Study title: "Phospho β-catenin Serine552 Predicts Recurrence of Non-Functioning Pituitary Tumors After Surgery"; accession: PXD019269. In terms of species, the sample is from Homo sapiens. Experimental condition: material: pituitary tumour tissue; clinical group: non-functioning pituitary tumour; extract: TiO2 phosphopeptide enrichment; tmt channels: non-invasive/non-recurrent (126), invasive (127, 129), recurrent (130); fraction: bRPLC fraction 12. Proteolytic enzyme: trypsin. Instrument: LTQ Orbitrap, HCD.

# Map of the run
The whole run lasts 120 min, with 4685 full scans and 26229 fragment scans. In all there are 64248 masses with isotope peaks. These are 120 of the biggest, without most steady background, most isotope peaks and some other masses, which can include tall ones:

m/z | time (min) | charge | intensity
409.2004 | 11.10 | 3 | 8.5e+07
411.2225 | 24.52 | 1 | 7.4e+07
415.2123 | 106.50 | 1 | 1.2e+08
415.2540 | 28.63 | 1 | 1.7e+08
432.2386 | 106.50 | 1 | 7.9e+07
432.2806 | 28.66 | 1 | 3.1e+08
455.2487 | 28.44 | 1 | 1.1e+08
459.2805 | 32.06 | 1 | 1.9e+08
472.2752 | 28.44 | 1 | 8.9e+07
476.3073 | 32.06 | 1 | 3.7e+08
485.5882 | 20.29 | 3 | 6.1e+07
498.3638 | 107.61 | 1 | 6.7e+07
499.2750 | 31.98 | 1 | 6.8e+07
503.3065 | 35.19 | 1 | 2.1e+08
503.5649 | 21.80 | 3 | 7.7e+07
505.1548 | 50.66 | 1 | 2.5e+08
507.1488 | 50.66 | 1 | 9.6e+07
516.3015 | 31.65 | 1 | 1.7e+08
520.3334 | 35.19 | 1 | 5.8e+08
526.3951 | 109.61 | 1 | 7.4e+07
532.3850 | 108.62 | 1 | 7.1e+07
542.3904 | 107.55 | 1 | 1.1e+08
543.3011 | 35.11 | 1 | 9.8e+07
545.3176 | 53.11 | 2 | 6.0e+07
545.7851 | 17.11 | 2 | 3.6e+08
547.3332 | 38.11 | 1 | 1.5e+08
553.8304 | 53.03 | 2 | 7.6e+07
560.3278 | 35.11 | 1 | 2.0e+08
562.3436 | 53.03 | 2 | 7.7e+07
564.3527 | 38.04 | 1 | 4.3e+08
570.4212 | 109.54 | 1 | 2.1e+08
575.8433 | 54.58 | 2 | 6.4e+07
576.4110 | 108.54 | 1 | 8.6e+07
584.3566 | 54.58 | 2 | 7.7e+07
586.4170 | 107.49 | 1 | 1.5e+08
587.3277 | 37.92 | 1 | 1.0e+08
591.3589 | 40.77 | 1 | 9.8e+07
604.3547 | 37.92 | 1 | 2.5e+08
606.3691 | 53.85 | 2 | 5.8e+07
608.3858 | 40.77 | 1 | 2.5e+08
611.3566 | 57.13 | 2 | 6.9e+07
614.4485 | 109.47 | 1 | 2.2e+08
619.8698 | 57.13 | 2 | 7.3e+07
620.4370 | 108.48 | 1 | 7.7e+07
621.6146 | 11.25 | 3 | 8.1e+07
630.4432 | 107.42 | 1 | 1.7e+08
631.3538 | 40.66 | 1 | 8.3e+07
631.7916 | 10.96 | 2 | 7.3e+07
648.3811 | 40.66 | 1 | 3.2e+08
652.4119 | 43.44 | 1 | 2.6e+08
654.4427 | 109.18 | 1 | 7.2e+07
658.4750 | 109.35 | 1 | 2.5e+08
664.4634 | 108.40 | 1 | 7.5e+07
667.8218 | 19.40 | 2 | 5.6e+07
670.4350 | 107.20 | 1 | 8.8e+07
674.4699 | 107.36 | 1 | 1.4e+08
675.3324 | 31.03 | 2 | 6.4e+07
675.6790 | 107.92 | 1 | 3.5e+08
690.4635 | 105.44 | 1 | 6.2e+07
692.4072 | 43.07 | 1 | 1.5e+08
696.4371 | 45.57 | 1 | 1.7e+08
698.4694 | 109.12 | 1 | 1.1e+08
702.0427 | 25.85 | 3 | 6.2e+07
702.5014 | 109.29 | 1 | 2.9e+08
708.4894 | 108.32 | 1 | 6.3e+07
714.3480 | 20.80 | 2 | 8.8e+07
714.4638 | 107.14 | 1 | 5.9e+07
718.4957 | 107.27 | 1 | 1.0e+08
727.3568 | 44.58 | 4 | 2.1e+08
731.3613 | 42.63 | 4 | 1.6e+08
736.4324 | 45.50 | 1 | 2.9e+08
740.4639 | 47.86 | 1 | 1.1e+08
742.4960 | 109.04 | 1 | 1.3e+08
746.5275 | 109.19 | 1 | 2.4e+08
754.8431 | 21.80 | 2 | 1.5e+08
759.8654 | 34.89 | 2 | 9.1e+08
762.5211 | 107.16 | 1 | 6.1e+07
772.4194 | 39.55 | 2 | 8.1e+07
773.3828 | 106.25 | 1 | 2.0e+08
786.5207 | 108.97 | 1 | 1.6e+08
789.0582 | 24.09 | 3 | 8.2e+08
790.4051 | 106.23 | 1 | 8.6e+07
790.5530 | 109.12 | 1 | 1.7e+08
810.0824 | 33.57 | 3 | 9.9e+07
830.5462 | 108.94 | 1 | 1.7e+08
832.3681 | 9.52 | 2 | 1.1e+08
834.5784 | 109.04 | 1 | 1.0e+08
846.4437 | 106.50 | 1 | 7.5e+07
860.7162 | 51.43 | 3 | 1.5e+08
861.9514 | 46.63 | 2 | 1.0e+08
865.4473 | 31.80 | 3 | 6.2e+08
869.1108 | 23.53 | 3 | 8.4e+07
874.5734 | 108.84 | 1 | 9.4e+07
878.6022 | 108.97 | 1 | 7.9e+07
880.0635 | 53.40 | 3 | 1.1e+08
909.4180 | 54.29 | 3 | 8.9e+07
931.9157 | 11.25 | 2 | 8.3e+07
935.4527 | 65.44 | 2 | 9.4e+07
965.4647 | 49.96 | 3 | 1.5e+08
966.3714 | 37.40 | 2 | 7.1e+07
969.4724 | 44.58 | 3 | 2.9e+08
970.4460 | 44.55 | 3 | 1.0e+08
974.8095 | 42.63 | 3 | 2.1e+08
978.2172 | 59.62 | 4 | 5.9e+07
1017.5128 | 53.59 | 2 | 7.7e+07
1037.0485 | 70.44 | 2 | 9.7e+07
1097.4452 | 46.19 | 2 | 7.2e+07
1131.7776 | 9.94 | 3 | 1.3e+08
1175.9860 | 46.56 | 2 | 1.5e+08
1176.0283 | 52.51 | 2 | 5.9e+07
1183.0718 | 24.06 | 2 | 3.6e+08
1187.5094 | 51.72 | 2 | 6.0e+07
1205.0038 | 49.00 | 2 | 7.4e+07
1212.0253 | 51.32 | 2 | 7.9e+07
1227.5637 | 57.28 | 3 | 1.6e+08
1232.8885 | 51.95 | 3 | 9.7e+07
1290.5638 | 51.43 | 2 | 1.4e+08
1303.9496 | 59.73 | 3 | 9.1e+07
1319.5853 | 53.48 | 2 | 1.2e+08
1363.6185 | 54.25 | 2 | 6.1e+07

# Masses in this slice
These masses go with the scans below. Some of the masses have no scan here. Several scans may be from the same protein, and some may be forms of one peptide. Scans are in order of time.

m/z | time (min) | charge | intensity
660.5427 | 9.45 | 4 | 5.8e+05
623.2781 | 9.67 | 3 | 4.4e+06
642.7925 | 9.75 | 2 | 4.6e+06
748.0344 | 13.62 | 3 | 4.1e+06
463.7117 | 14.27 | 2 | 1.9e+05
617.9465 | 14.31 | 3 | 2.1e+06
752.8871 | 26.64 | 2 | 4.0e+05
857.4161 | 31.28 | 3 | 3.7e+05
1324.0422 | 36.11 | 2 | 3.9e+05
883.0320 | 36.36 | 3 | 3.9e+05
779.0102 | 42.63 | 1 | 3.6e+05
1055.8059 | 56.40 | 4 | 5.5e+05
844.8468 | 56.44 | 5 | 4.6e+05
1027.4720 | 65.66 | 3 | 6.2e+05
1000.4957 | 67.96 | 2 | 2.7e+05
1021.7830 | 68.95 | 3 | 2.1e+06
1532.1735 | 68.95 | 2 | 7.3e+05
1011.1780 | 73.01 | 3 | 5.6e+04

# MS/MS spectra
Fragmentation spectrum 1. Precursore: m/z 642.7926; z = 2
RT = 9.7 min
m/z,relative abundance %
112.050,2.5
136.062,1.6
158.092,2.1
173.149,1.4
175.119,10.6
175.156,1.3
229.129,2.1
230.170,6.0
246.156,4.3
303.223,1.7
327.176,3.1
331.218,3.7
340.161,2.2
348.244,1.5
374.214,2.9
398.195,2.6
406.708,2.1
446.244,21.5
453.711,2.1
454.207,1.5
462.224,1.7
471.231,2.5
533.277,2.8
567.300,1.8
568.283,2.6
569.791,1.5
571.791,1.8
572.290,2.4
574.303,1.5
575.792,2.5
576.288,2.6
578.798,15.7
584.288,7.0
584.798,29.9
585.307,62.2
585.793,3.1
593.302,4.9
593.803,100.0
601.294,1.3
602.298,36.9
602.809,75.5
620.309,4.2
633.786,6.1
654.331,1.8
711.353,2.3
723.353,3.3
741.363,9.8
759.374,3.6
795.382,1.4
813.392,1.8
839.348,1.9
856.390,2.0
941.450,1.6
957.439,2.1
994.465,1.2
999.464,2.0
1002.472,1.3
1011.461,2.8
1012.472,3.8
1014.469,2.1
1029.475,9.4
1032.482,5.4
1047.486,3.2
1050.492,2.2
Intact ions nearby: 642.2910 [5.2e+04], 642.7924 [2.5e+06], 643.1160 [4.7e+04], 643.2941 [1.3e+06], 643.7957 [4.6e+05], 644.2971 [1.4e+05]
Ions assigned: 175.119 (y1), 246.156 (y2), 374.214 (y3), 585.307 (y5), 839.348 (y7), 331.218 (b1), 446.244 (b2), 533.277 (b3), 158.092 (y1-NH3), 229.129 (y2-NH3), 471.231 (y4-NH3), 568.283 (y5-NH3), 654.331 (y6-H3PO4), 741.363 (y7-H3PO4), 856.390 (y8-H3PO4), 602.298 (b4-H3PO4), 813.392 (b6-H3PO4), 941.450 (b7-H3PO4), 303.223 (a1), 593.803 (parent-H3PO4^2+), 633.786 (parent-H2O^2+), 340.161 (internal PNQ), 230.170 (tag ion)
Rank 1: (+229.16)-TDSS(+79.97)PNQAR
Confidence: near certain, 99%
Source protein: Polypyrimidine tract-binding protein 1 (PTBP1, P26599)

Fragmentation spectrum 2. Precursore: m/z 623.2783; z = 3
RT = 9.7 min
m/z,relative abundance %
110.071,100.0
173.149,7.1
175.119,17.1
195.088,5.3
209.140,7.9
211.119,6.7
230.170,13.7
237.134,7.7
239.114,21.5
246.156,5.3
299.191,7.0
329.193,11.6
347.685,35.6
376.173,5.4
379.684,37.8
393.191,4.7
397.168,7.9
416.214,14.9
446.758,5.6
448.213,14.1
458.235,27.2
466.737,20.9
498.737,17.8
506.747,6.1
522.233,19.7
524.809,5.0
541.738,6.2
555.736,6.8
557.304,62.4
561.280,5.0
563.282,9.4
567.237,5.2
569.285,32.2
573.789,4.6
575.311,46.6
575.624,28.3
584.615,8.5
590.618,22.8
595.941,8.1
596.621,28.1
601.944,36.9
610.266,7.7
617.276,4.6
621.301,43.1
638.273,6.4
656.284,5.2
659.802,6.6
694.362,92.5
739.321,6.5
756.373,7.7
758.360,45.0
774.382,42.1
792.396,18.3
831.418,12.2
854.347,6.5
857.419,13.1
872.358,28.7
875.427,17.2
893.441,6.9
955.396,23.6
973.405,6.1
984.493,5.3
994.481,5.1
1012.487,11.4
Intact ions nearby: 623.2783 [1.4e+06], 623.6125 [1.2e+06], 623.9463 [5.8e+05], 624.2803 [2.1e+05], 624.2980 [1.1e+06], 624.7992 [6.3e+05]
Ions assigned: 175.119 (y1), 246.156 (y2), 393.191 (y3), 522.233 (y4), 621.301 (y5), 758.360 (y6), 379.684 (y6^2+), 448.213 (y7^2+), 498.737 (y8^2+), 397.168 (b1), 656.284 (b4), 872.358 (b6), 973.405 (b7), 555.736 (b8^2+), 329.193 (y3-CH4SO), 458.235 (y4-CH4SO), 557.304 (y5-CH4SO), 694.362 (y6-CH4SO), 347.685 (y6-CH4SO^2+), 831.418 (y7-CH4SO), 416.214 (y7-CH4SO^2+), 466.737 (y8-CH4SO^2+), 567.237 (b3-H2O), 638.273 (b4-H2O), 739.321 (b5-H2O), 774.382 (b6-H3PO4), 854.347 (b6-H2O), 875.427 (b7-H3PO4), 955.396 (b7-H2O), 1012.487 (b8-H3PO4), 506.747 (b8-H3PO4^2+), 590.618 (parent-H3PO4^3+), 601.944 (parent-CH4SO^3+), 617.276 (parent-H2O^3+), 209.140 (internal HV-CO), 211.119 (internal TH-CO), 237.134 (internal HV), 239.114 (internal TH), 376.173 (internal THH), 110.071 (immonium H), 230.170 (tag ion)
Rank 1: (+229.16)-S(+79.97)TSATDTHHVEM(+15.99)AR
Confidence: near certain, 99%
Source protein: Branched-chain alpha-ketoacid dehydrogenase kinase (BCKDK, O14874)

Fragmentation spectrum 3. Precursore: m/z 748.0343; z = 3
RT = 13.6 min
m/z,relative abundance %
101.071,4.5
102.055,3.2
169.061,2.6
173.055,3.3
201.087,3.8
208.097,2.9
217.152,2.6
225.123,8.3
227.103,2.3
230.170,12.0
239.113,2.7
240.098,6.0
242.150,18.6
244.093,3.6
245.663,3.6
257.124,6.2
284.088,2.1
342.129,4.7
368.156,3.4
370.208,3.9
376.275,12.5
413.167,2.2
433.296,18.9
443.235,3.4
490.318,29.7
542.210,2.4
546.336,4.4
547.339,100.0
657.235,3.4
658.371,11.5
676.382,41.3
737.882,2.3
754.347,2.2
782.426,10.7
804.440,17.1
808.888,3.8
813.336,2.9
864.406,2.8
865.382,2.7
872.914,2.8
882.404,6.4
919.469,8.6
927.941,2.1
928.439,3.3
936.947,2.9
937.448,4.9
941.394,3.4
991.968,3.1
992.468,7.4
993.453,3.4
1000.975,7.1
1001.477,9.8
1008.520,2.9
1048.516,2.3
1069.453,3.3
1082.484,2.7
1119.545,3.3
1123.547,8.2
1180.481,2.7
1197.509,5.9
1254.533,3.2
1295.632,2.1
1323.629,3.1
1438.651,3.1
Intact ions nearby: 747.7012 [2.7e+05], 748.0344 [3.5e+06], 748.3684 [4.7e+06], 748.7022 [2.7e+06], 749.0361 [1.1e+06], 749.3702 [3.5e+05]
Ions assigned: 376.275 (y1), 433.296 (y2), 217.152 (y2^2+), 490.318 (y3), 245.663 (y3^2+), 547.339 (y4), 676.382 (y5), 804.440 (y7), 919.469 (y8), 1048.516 (y9), 1119.545 (y10), 808.888 (y14^2+), 872.914 (y15^2+), 936.947 (y16^2+), 1000.975 (y17^2+), 242.150 (b2), 370.208 (b3), 782.426 (b6), 1008.520 (b8), 1123.547 (b9), 1323.629 (b11), 1438.651 (b12), 658.371 (y5-H2O), 864.406 (y15-NH3^2+), 927.941 (y16-H2O^2+), 928.439 (y16-NH3^2+), 991.968 (y17-H2O^2+), 992.468 (y17-NH3^2+), 225.123 (b2-NH3), 1295.632 (a11), 173.055 (internal DG), 201.087 (internal AE), 227.103 (internal PE), 244.093 (internal DGA), 257.124 (internal QQ), 342.129 (internal PED), 413.167 (internal PEDA), 542.210 (internal PEDAE), 657.235 (internal PEDAED), 101.071 (immonium Q), 102.055 (immonium E), 230.170 (tag ion), 937.448 (y16^2+ isotope), 1001.477 (y17^2+ isotope)
Rank 1: LQQQQRPEDAEDGAEGGGK(+229.16)
Confidence: near certain, 99%
Source protein: RNA cytosine C(5)-methyltransferase NSUN2 (NSUN2, Q08J23)

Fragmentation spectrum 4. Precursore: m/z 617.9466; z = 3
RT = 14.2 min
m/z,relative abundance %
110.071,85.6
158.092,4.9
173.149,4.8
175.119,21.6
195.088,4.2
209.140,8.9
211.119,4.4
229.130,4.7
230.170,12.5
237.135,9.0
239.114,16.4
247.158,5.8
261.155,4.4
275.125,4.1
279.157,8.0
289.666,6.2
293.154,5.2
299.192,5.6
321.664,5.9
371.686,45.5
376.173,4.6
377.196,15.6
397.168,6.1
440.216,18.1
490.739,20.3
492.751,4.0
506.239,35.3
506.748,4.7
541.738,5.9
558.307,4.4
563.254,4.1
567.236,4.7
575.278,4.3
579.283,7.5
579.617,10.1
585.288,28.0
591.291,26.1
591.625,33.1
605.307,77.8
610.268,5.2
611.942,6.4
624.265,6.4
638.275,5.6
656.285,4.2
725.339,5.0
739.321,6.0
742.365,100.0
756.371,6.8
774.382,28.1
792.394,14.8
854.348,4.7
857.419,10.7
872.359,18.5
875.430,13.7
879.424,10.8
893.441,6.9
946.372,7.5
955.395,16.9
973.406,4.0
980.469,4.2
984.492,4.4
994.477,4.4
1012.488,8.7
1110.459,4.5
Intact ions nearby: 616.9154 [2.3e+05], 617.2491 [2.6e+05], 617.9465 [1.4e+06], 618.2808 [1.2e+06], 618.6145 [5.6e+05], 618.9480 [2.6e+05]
Relative to scan 2, this peptide measures about 16.00 Da lighter. The peaks in common include that scan's b1, b4, b6, b7 and y1. Shifted by that mass, divided by the ion's charge: that scan's y3 to 377.196, y4 to 506.239, y5 to 605.307, y6 to 742.365, y6^2+ to 371.686.
Ions assigned: 175.119 (y1), 377.196 (y3), 506.239 (y4), 605.307 (y5), 742.365 (y6), 371.686 (y6^2+), 879.424 (y7), 440.216 (y7^2+), 980.469 (y8), 490.739 (y8^2+), 397.168 (b1), 656.285 (b4), 872.359 (b6), 973.406 (b7), 1110.459 (b8), 624.265 (b9^2+), 158.092 (y1-NH3), 229.130 (y2-NH3), 725.339 (y6-NH3), 567.236 (b3-H2O), 558.307 (b4-H3PO4), 638.275 (b4-H2O), 739.321 (b5-H2O), 774.382 (b6-H3PO4), 854.348 (b6-H2O), 875.430 (b7-H3PO4), 955.395 (b7-H2O), 1012.488 (b8-H3PO4), 506.748 (b8-H3PO4^2+), 575.278 (b9-H3PO4^2+), 585.288 (parent-H3PO4^3+), 611.942 (parent-H2O^3+), 209.140 (internal HV-CO), 211.119 (internal TH-CO), 237.135 (internal HV), 239.114 (internal TH), 275.125 (internal HH), 376.173 (internal THH), 110.071 (immonium H), 230.170 (tag ion)
Rank 1: (+229.16)-S(+79.97)TSATDTHHVEMAR
Confidence: near certain, 98%
Source protein: Branched-chain alpha-ketoacid dehydrogenase kinase (BCKDK, O14874)

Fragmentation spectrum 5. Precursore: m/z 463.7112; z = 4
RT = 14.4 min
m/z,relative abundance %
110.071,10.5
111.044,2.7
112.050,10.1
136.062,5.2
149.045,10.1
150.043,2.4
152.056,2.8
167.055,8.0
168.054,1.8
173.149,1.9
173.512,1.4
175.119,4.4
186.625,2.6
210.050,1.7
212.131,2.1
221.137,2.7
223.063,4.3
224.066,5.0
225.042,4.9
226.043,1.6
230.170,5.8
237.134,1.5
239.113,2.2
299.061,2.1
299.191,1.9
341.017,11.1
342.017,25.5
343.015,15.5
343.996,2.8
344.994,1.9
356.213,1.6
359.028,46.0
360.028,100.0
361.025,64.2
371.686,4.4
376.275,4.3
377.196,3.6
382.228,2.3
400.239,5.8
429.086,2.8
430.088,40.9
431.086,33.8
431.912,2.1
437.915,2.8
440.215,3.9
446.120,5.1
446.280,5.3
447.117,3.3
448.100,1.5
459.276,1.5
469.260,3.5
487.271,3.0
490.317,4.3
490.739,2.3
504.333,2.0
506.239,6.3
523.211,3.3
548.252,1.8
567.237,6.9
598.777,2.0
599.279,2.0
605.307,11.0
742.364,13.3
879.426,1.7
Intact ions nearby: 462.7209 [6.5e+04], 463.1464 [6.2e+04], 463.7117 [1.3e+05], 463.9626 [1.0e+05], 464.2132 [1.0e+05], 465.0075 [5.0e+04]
The same neutral mass as scan 4, at another charge and at about the same time. The peaks in common include scan 4's y3, y4, y5, y6, y6^2+, y7, y7^2+ and y8^2+.
Ions assigned: 175.119 (y1), 377.196 (y3), 506.239 (y4), 605.307 (y5), 742.364 (y6), 371.686 (y6^2+), 879.426 (y7), 440.215 (y7^2+), 490.739 (y8^2+), 548.252 (y9^2+), 598.777 (y10^2+), 400.239 (b2-H3PO4), 487.271 (b3-H3PO4), 567.237 (b3-H2O), 110.071 (immonium H), 230.170 (tag ion), 599.279 (y10^2+ isotope)
Rank 1: (+229.16)-S(+79.97)TSATDTHHVEMAR
Confidence: likely, 70%
Close rivals: (+229.16)-ST(+79.97)SATDTHHVEMAR - long shot, 10%; other - long shot, 20%
The peaks do not settle the modification site.
Source protein: Branched-chain alpha-ketoacid dehydrogenase kinase (BCKDK, O14874)

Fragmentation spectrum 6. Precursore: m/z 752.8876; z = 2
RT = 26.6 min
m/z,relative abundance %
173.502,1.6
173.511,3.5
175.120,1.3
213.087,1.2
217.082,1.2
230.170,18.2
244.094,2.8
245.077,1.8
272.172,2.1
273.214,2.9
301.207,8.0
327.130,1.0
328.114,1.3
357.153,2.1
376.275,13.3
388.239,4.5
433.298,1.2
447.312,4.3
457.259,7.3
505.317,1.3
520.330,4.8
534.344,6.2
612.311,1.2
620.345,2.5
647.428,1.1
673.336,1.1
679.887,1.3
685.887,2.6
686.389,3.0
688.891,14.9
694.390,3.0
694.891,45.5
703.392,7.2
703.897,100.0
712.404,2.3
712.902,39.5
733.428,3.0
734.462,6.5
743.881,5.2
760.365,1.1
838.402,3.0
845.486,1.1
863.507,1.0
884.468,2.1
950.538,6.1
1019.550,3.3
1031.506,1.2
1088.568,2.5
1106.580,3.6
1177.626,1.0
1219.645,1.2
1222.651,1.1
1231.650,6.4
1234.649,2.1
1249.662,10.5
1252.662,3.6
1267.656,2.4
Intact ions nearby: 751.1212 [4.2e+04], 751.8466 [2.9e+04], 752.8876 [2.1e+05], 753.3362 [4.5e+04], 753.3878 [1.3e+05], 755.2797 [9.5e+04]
Ions assigned: 376.275 (y1), 447.312 (y2), 534.344 (y3), 647.428 (y4), 734.462 (y5), 863.507 (y6), 950.538 (y7), 301.207 (b1), 388.239 (b2), 845.486 (y6-H2O), 1019.550 (y8-H3PO4), 1106.580 (y9-H3PO4), 457.259 (b3-H3PO4), 673.336 (b5-H3PO4), 760.365 (b6-H3PO4), 273.214 (a1), 703.897 (parent-H3PO4^2+), 743.881 (parent-H2O^2+), 217.082 (internal SE), 230.170 (tag ion)
Rank 1: (+229.16)-ASS(+79.97)SESLSAK(+229.16)
Confidence: very likely, 95%
Source protein: Kinase non-catalytic C-lobe domain-containing protein 1 (KNDC1, Q76NI1)

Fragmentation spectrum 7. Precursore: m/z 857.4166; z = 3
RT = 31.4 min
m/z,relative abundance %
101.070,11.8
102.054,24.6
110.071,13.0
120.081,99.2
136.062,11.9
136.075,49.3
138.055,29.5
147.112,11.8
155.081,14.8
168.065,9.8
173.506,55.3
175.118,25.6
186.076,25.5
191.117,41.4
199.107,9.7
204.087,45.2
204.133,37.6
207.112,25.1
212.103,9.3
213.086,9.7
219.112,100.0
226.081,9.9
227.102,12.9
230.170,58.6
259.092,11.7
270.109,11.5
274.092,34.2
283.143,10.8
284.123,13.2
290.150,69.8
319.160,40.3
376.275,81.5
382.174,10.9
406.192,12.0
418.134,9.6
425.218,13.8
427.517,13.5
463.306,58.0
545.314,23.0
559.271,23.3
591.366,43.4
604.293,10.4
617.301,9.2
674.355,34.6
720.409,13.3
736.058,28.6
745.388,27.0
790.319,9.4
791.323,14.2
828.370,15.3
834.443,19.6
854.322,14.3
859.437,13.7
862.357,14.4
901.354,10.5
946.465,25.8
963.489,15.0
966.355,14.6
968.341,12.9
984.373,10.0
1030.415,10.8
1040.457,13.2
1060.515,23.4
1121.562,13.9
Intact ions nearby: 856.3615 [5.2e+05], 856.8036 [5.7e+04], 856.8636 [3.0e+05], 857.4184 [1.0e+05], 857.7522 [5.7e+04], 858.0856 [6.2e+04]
Ions assigned: 376.275 (y1), 463.306 (y2), 591.366 (y3), 720.409 (y4), 834.443 (y5), 963.489 (y6), 1121.562 (y8), 545.314 (b3), 674.355 (b4), 745.388 (b5), 859.437 (b6), 946.465 (b7), 1060.515 (b8), 101.070 (immonium Q), 102.054 (immonium E), 120.081 (immonium F), 230.170 (tag ion)
Rank 1: (+229.16)-ISDEANSNFNQGTENEQSK(+229.16)
Confidence: near certain, 99%
Source protein: Protein ITPRID2 (ITPRID2, P28290)

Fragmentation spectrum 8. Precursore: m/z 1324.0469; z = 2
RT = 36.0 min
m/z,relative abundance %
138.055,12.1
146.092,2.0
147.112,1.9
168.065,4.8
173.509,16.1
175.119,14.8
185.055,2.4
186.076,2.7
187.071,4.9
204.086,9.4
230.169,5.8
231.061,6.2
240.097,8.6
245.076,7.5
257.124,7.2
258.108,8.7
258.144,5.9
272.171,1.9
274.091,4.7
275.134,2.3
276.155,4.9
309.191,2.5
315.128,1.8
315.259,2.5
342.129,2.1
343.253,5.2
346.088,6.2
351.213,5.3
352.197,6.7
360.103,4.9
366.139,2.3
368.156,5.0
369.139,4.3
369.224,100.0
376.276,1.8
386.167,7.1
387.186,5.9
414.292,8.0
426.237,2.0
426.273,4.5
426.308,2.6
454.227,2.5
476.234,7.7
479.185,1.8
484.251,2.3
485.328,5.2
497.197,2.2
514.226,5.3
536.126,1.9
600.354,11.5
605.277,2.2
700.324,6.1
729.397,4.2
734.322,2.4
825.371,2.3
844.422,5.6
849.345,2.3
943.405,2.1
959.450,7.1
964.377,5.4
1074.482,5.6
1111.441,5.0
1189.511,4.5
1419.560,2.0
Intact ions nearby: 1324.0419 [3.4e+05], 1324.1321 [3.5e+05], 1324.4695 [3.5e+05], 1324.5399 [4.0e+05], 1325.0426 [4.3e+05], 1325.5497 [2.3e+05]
Ions assigned: 175.119 (y1), 272.171 (y2), 369.224 (y3), 484.251 (y4), 700.324 (y6), 943.405 (y9), 258.108 (b3), 386.167 (b4), 514.226 (b5), 351.213 (y3-H2O), 352.197 (y3-NH3), 240.097 (b3-H2O), 368.156 (b4-H2O), 369.139 (b4-NH3), 497.197 (b5-NH3), 825.371 (b8-H2O), 187.071 (internal GE), 231.061 (internal DD), 245.076 (internal ED), 257.124 (internal QQ), 315.128 (internal GEQ), 342.129 (internal PED)
Rank 1: AGEQQLSEPEDMEMEAGDTDDPPR
Confidence: very likely, 90%
Source protein: Ubiquitin carboxyl-terminal hydrolase 7 (USP7, Q93009)

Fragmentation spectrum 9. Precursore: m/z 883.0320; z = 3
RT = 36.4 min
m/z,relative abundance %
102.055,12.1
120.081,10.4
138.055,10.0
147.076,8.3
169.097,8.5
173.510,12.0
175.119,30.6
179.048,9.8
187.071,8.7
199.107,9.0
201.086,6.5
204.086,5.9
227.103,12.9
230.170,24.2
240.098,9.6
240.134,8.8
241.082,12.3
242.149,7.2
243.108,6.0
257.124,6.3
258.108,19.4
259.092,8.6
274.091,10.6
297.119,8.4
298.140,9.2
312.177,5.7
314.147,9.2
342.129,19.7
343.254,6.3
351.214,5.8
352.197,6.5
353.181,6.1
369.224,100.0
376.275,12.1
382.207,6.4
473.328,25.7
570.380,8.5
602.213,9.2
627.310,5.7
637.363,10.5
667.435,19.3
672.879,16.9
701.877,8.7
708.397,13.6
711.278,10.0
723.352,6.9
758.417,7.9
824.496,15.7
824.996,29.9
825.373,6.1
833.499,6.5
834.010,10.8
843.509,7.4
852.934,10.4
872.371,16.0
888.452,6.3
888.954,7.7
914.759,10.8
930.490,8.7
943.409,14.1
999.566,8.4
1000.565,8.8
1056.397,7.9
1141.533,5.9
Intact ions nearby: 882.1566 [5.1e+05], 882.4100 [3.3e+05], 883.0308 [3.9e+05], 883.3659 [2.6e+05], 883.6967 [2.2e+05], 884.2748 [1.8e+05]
Same neutral mass as scan 8, in a different charge state and at about the same time. The peaks in common include that scan's b3, y1, y3 and y9.
Ions assigned: 175.119 (y1), 369.224 (y3), 872.371 (y8), 943.409 (y9), 258.108 (b3), 627.310 (b6), 351.214 (y3-H2O), 352.197 (y3-NH3), 240.098 (b3-H2O), 825.373 (b8-H2O), 342.129 (internal PED), 602.213 (internal PEDME), 102.055 (immonium E)
Rank 1: AGEQQLSEPEDMEMEAGDTDDPPR
Confidence: very likely, 90%
Source protein: Ubiquitin carboxyl-terminal hydrolase 7 (USP7, Q93009)

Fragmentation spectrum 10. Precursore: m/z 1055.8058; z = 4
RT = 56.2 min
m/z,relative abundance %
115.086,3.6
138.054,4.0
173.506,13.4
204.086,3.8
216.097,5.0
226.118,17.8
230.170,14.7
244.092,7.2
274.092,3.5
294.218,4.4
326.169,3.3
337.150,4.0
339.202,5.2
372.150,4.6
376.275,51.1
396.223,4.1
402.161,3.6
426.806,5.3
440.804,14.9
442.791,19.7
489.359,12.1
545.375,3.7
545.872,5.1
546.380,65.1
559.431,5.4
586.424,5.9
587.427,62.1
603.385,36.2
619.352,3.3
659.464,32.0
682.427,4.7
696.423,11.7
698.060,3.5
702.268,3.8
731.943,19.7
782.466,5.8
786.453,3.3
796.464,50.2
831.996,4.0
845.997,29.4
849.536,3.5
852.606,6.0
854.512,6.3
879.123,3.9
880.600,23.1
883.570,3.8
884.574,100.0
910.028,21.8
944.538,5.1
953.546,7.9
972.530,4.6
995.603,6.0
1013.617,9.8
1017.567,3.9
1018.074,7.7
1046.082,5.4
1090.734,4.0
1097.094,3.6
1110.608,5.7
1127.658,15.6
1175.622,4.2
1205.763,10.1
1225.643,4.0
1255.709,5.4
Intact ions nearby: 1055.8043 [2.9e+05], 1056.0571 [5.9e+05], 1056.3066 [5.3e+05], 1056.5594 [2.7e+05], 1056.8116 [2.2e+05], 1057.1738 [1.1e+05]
Ions assigned: 376.275 (y1), 489.359 (y2), 546.380 (y3), 659.464 (y4), 884.574 (y6), 442.791 (y6^2+), 1013.617 (y7), 1127.658 (y8), 1255.709 (y9), 587.427 (b1), 294.218 (b1^2+), 880.600 (b4), 440.804 (b4^2+), 1090.734 (b6), 545.872 (b6^2+), 1205.763 (b7), 603.385 (b7^2+), 696.423 (b8^2+), 731.943 (b9^2+), 796.464 (b10^2+), 845.997 (b11^2+), 910.028 (b12^2+), 953.546 (b13^2+), 1017.567 (b14^2+), 1046.082 (b15^2+), 1110.608 (b16^2+), 1225.643 (b18^2+), 995.603 (y7-H2O), 619.352 (y9-H2O^2+), 944.538 (b13-H2O^2+), 559.431 (a1), 852.606 (a4), 216.097 (internal QS), 226.118 (internal PQ), 244.092 (internal DQ), 326.169 (internal PLD), 339.202 (internal PQL), 372.150 (internal DQQ), 396.223 (internal PQLG), 402.161 (internal SQGE), 230.170 (tag ion), 1018.074 (b14^2+ isotope)
Rank 1: (+229.16)-K(+229.16)PPVPLDWAEVQSQGEETNASDQQNEPQLGLK(+229.16)
Confidence: near certain, 99%
Source protein: SUMO-activating enzyme subunit 2 (UBA2, Q9UBT2)

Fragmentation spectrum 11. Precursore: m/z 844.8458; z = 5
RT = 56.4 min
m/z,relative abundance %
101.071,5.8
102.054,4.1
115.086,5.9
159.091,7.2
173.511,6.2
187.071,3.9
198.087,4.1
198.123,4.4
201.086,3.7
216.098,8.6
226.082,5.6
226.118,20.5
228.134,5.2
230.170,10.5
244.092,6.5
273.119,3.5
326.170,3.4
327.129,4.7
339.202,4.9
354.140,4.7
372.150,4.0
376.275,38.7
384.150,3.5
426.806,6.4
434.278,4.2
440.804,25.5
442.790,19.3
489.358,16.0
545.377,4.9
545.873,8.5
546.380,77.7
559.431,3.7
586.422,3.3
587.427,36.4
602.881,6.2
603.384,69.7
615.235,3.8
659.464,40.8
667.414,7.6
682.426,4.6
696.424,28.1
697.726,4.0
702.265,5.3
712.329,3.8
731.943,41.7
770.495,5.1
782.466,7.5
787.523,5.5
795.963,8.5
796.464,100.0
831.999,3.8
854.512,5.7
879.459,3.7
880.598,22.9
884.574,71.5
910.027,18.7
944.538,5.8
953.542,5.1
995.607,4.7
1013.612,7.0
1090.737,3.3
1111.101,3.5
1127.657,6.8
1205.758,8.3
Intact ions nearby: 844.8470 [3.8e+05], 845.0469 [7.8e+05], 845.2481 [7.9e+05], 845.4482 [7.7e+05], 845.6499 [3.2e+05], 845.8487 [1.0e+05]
The same neutral mass as scan 10, at another charge and at about the same time. Recurring here: scan 10's y1, y2, y3, y4, y6, y6^2+, y7 and y8.
Ions assigned: 376.275 (y1), 489.358 (y2), 546.380 (y3), 659.464 (y4), 787.523 (y5), 884.574 (y6), 442.790 (y6^2+), 1013.612 (y7), 1127.657 (y8), 587.427 (b1), 880.598 (b4), 440.804 (b4^2+), 1090.737 (b6), 545.873 (b6^2+), 1205.758 (b7), 603.384 (b7^2+), 696.424 (b8^2+), 731.943 (b9^2+), 796.464 (b10^2+), 910.027 (b12^2+), 953.542 (b13^2+), 770.495 (y5-NH3), 434.278 (y6-NH3^2+), 995.607 (y7-H2O), 944.538 (b13-H2O^2+), 559.431 (a1), 187.071 (internal GE), 198.087 (internal QS-H2O), 198.123 (internal PQ-CO), 201.086 (internal AE), 216.098 (internal QS), 226.118 (internal PQ), 228.134 (internal VQ), 244.092 (internal DQ), 273.119 (internal SQG), 326.170 (internal PLD), 339.202 (internal PQL), 372.150 (internal DQQ), 712.329 (internal PLDWAE), 101.071 (immonium Q), 102.054 (immonium E), 159.091 (immonium W), 230.170 (tag ion)
Rank 1: (+229.16)-K(+229.16)PPVPLDWAEVQSQGEETNASDQQNEPQLGLK(+229.16)
Confidence: near certain, 99%
Source protein: SUMO-activating enzyme subunit 2 (UBA2, Q9UBT2)

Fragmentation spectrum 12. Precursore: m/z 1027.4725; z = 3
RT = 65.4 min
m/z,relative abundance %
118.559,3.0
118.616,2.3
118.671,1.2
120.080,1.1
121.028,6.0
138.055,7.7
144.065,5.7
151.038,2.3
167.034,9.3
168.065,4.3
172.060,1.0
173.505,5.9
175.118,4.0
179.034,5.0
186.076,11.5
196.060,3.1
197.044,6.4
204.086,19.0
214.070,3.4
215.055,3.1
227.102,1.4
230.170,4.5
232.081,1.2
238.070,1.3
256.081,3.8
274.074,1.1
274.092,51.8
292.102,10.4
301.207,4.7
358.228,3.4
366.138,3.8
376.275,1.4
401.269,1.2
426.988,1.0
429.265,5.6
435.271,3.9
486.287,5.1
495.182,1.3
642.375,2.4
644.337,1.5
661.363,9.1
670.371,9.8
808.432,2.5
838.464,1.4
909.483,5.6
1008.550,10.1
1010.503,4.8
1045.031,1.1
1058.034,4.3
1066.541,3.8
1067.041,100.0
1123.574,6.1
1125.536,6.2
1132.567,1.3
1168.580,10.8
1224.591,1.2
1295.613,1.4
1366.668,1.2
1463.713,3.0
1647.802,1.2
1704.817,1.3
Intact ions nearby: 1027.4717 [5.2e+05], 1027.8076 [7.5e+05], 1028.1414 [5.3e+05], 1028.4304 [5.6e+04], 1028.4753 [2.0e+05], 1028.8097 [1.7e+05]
Ions assigned: 175.118 (y1), 435.271 (y3), 661.363 (y5), 808.432 (y6), 909.483 (y7), 1008.550 (y8), 1123.574 (y9), 1295.613 (y11), 1366.668 (y12), 1463.713 (y13), 1647.802 (y15), 1704.817 (y16), 301.207 (b1), 358.228 (b2), 429.265 (b3), 486.287 (b4), 670.371 (b6), 838.464 (b8), 1010.503 (b10), 1125.536 (b11), 644.337 (y5-NH3), 401.269 (a3), 642.375 (a6), 138.055 (ox HexNAc fragment), 144.065 (ox HexNAc fragment), 168.065 (ox HexNAc-2H2O), 186.076 (ox HexNAc-H2O), 204.086 (ox HexNAc), 274.092 (ox NeuAc-H2O), 292.102 (ox NeuAc), 366.138 (ox HexHexNAc), 1067.041 (Y0^2+), 1168.580 (Y1^2+), 227.102 (internal PE), 120.080 (immonium F), 230.170 (tag ion)
Rank 1: (+229.16)-AGAGPSPAGDDVTFPEFLR + O-linked sugar of composition HexNAc1Hex1NeuAc2 (+947.323 Da) (site open)
Confidence: very likely, 90%
Source protein: Carbohydrate sulfotransferase 14 (CHST14, Q8NCH0)

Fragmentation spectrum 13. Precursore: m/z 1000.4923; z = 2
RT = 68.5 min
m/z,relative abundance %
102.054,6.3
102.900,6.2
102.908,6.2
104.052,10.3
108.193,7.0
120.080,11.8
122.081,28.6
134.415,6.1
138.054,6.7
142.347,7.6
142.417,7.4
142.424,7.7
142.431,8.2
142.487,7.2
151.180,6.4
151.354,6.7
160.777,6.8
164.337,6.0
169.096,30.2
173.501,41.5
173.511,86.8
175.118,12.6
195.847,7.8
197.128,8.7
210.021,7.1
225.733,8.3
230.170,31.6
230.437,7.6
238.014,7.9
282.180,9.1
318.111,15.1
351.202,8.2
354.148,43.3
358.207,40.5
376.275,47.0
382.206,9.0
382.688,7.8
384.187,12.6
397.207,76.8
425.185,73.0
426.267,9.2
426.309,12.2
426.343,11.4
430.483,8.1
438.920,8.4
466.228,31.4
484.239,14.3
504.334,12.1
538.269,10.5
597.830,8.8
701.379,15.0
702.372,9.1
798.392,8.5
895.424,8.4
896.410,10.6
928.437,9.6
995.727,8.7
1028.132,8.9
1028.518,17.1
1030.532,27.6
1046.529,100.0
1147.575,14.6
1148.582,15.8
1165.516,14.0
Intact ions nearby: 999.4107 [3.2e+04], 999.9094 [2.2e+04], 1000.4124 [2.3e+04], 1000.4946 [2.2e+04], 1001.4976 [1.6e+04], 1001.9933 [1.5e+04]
Ions assigned: none made
Rank 1: no reliable match

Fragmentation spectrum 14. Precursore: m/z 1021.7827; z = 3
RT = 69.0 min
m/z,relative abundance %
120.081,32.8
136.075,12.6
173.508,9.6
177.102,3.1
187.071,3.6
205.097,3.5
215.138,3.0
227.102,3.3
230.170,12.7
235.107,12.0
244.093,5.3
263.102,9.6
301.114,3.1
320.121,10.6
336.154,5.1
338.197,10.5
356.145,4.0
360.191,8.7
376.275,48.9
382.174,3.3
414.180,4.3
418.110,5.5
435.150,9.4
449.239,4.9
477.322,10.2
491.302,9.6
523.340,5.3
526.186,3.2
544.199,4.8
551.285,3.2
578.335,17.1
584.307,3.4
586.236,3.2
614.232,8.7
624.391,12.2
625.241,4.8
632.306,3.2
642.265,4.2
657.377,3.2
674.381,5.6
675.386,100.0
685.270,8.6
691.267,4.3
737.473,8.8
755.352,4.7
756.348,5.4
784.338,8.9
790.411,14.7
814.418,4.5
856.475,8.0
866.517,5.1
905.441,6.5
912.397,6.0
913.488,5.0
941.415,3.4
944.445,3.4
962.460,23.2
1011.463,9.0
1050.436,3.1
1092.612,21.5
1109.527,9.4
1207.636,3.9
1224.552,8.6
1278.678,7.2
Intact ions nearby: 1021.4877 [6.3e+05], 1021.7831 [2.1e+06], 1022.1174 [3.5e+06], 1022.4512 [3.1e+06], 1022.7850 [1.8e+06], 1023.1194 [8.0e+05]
Ions assigned: 376.275 (y1), 491.302 (y2), 578.335 (y3), 675.386 (y4), 338.197 (y4^2+), 790.411 (y5), 905.441 (y6), 962.460 (y7), 1109.527 (y8), 1224.552 (y9), 215.138 (b2), 449.239 (b4), 944.445 (b9), 657.377 (y4-H2O), 360.191 (b3-H2O), 177.102 (internal GF-CO), 187.071 (internal DA), 205.097 (internal GF), 235.107 (internal YA), 244.093 (internal GDA), 263.102 (internal FD), 301.114 (internal AGGD), 320.121 (internal FDG), 336.154 (internal TYA), 382.174 (internal AYF), 435.150 (internal DGFD), 120.081 (immonium F), 136.075 (immonium Y), 230.170 (tag ion)
Rank 1: LTYAYFAGGDAGDAFDGFDFGDDPSDK(+229.16)
Confidence: very likely, 90%
Source protein: Fibrinogen gamma chain (FGG, P02679)

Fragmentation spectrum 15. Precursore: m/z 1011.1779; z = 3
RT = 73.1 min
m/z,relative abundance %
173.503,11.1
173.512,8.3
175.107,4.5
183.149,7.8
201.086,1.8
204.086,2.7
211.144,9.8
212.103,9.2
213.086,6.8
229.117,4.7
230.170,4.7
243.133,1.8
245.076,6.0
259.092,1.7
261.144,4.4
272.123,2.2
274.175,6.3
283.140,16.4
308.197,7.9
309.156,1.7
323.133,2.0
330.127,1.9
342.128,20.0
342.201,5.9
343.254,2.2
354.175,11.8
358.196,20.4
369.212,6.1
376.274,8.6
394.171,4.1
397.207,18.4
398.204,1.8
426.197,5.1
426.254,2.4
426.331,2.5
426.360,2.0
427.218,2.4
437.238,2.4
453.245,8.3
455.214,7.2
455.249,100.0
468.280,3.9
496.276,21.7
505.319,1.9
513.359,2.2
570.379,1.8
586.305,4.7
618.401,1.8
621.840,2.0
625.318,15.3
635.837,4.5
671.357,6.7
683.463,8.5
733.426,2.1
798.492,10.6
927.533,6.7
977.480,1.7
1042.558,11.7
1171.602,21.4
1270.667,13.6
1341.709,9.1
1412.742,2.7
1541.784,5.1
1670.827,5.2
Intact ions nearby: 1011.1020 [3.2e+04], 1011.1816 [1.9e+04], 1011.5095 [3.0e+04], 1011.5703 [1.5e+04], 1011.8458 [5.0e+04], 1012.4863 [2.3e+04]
Ions assigned: 261.144 (y2), 358.196 (y3), 455.249 (y4), 343.254 (b1), 513.359 (b3), 570.379 (b4), 683.463 (b5), 798.492 (b6), 927.533 (b7), 1042.558 (b8), 1171.602 (b9), 1270.667 (b10), 1341.709 (b11), 1412.742 (b12), 1541.784 (b13), 1670.827 (b14), 243.133 (y2-H2O), 437.238 (y4-H2O), 183.149 (internal IP-CO), 201.086 (internal AE), 211.144 (internal IP), 212.103 (internal PN), 213.086 (internal PD), 229.117 (internal ID), 245.076 (internal DE), 259.092 (internal EE), 272.123 (internal AAE), 283.140 (internal PNA), 308.197 (internal IPP), 330.127 (internal AEE), 342.128 (internal PDE), 354.175 (internal PNAA), 453.245 (internal PNAAV), 455.214 (internal PDEI), 230.170 (tag ion)
Rank 1: (+229.16)-LGLGIDEDEVAAEEPNAAVPDEIPPLE
Confidence: near certain, 99%
Source protein: Heat shock protein HSP 90-beta (HSP90AB1, P08238)

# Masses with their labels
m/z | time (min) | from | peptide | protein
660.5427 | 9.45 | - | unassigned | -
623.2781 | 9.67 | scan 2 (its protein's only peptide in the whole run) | (+229.16)-S(+79.97)TSATDTHHVEM(+15.99)AR | BCKDK (rests on one peptide)
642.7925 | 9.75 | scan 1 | (+229.16)-TDSS(+79.97)PNQAR | PTBP1
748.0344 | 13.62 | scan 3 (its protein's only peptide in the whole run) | LQQQQRPEDAEDGAEGGGK(+229.16) | NSUN2 (rests on one peptide)
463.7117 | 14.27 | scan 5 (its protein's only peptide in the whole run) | (+229.16)-S(+79.97)TSATDTHHVEMAR (site uncertain) | BCKDK (rests on one peptide)
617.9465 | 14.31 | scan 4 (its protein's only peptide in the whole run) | (+229.16)-S(+79.97)TSATDTHHVEMAR | BCKDK (rests on one peptide)
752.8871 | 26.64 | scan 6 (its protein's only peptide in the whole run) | (+229.16)-ASS(+79.97)SESLSAK(+229.16) | KNDC1 (rests on one peptide)
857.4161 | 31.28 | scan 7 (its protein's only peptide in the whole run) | (+229.16)-ISDEANSNFNQGTENEQSK(+229.16) | ITPRID2 (rests on one peptide)
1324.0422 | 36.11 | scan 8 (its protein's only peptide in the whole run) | AGEQQLSEPEDMEMEAGDTDDPPR | USP7 (rests on one peptide)
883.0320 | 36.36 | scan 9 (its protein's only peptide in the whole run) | AGEQQLSEPEDMEMEAGDTDDPPR | USP7 (rests on one peptide)
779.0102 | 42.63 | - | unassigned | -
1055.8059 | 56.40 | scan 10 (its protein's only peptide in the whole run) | (+229.16)-K(+229.16)PPVPLDWAEVQSQGEETNASDQQNEPQLGLK(+229.16) | UBA2 (rests on one peptide)
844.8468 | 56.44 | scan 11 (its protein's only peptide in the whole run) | (+229.16)-K(+229.16)PPVPLDWAEVQSQGEETNASDQQNEPQLGLK(+229.16) | UBA2 (rests on one peptide)
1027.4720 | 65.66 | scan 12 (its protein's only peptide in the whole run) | (+229.16)-AGAGPSPAGDDVTFPEFLR plus O-linked sugar of composition HexNAc1Hex1NeuAc2 (+947.323 Da), site not determined | CHST14 (rests on one peptide)
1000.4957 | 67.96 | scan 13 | unassigned | -
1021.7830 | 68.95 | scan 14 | LTYAYFAGGDAGDAFDGFDFGDDPSDK(+229.16) | FGG
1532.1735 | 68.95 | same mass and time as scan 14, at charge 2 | LTYAYFAGGDAGDAFDGFDFGDDPSDK(+229.16) | FGG
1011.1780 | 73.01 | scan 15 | (+229.16)-LGLGIDEDEVAAEEPNAAVPDEIPPLE | HSP90AB1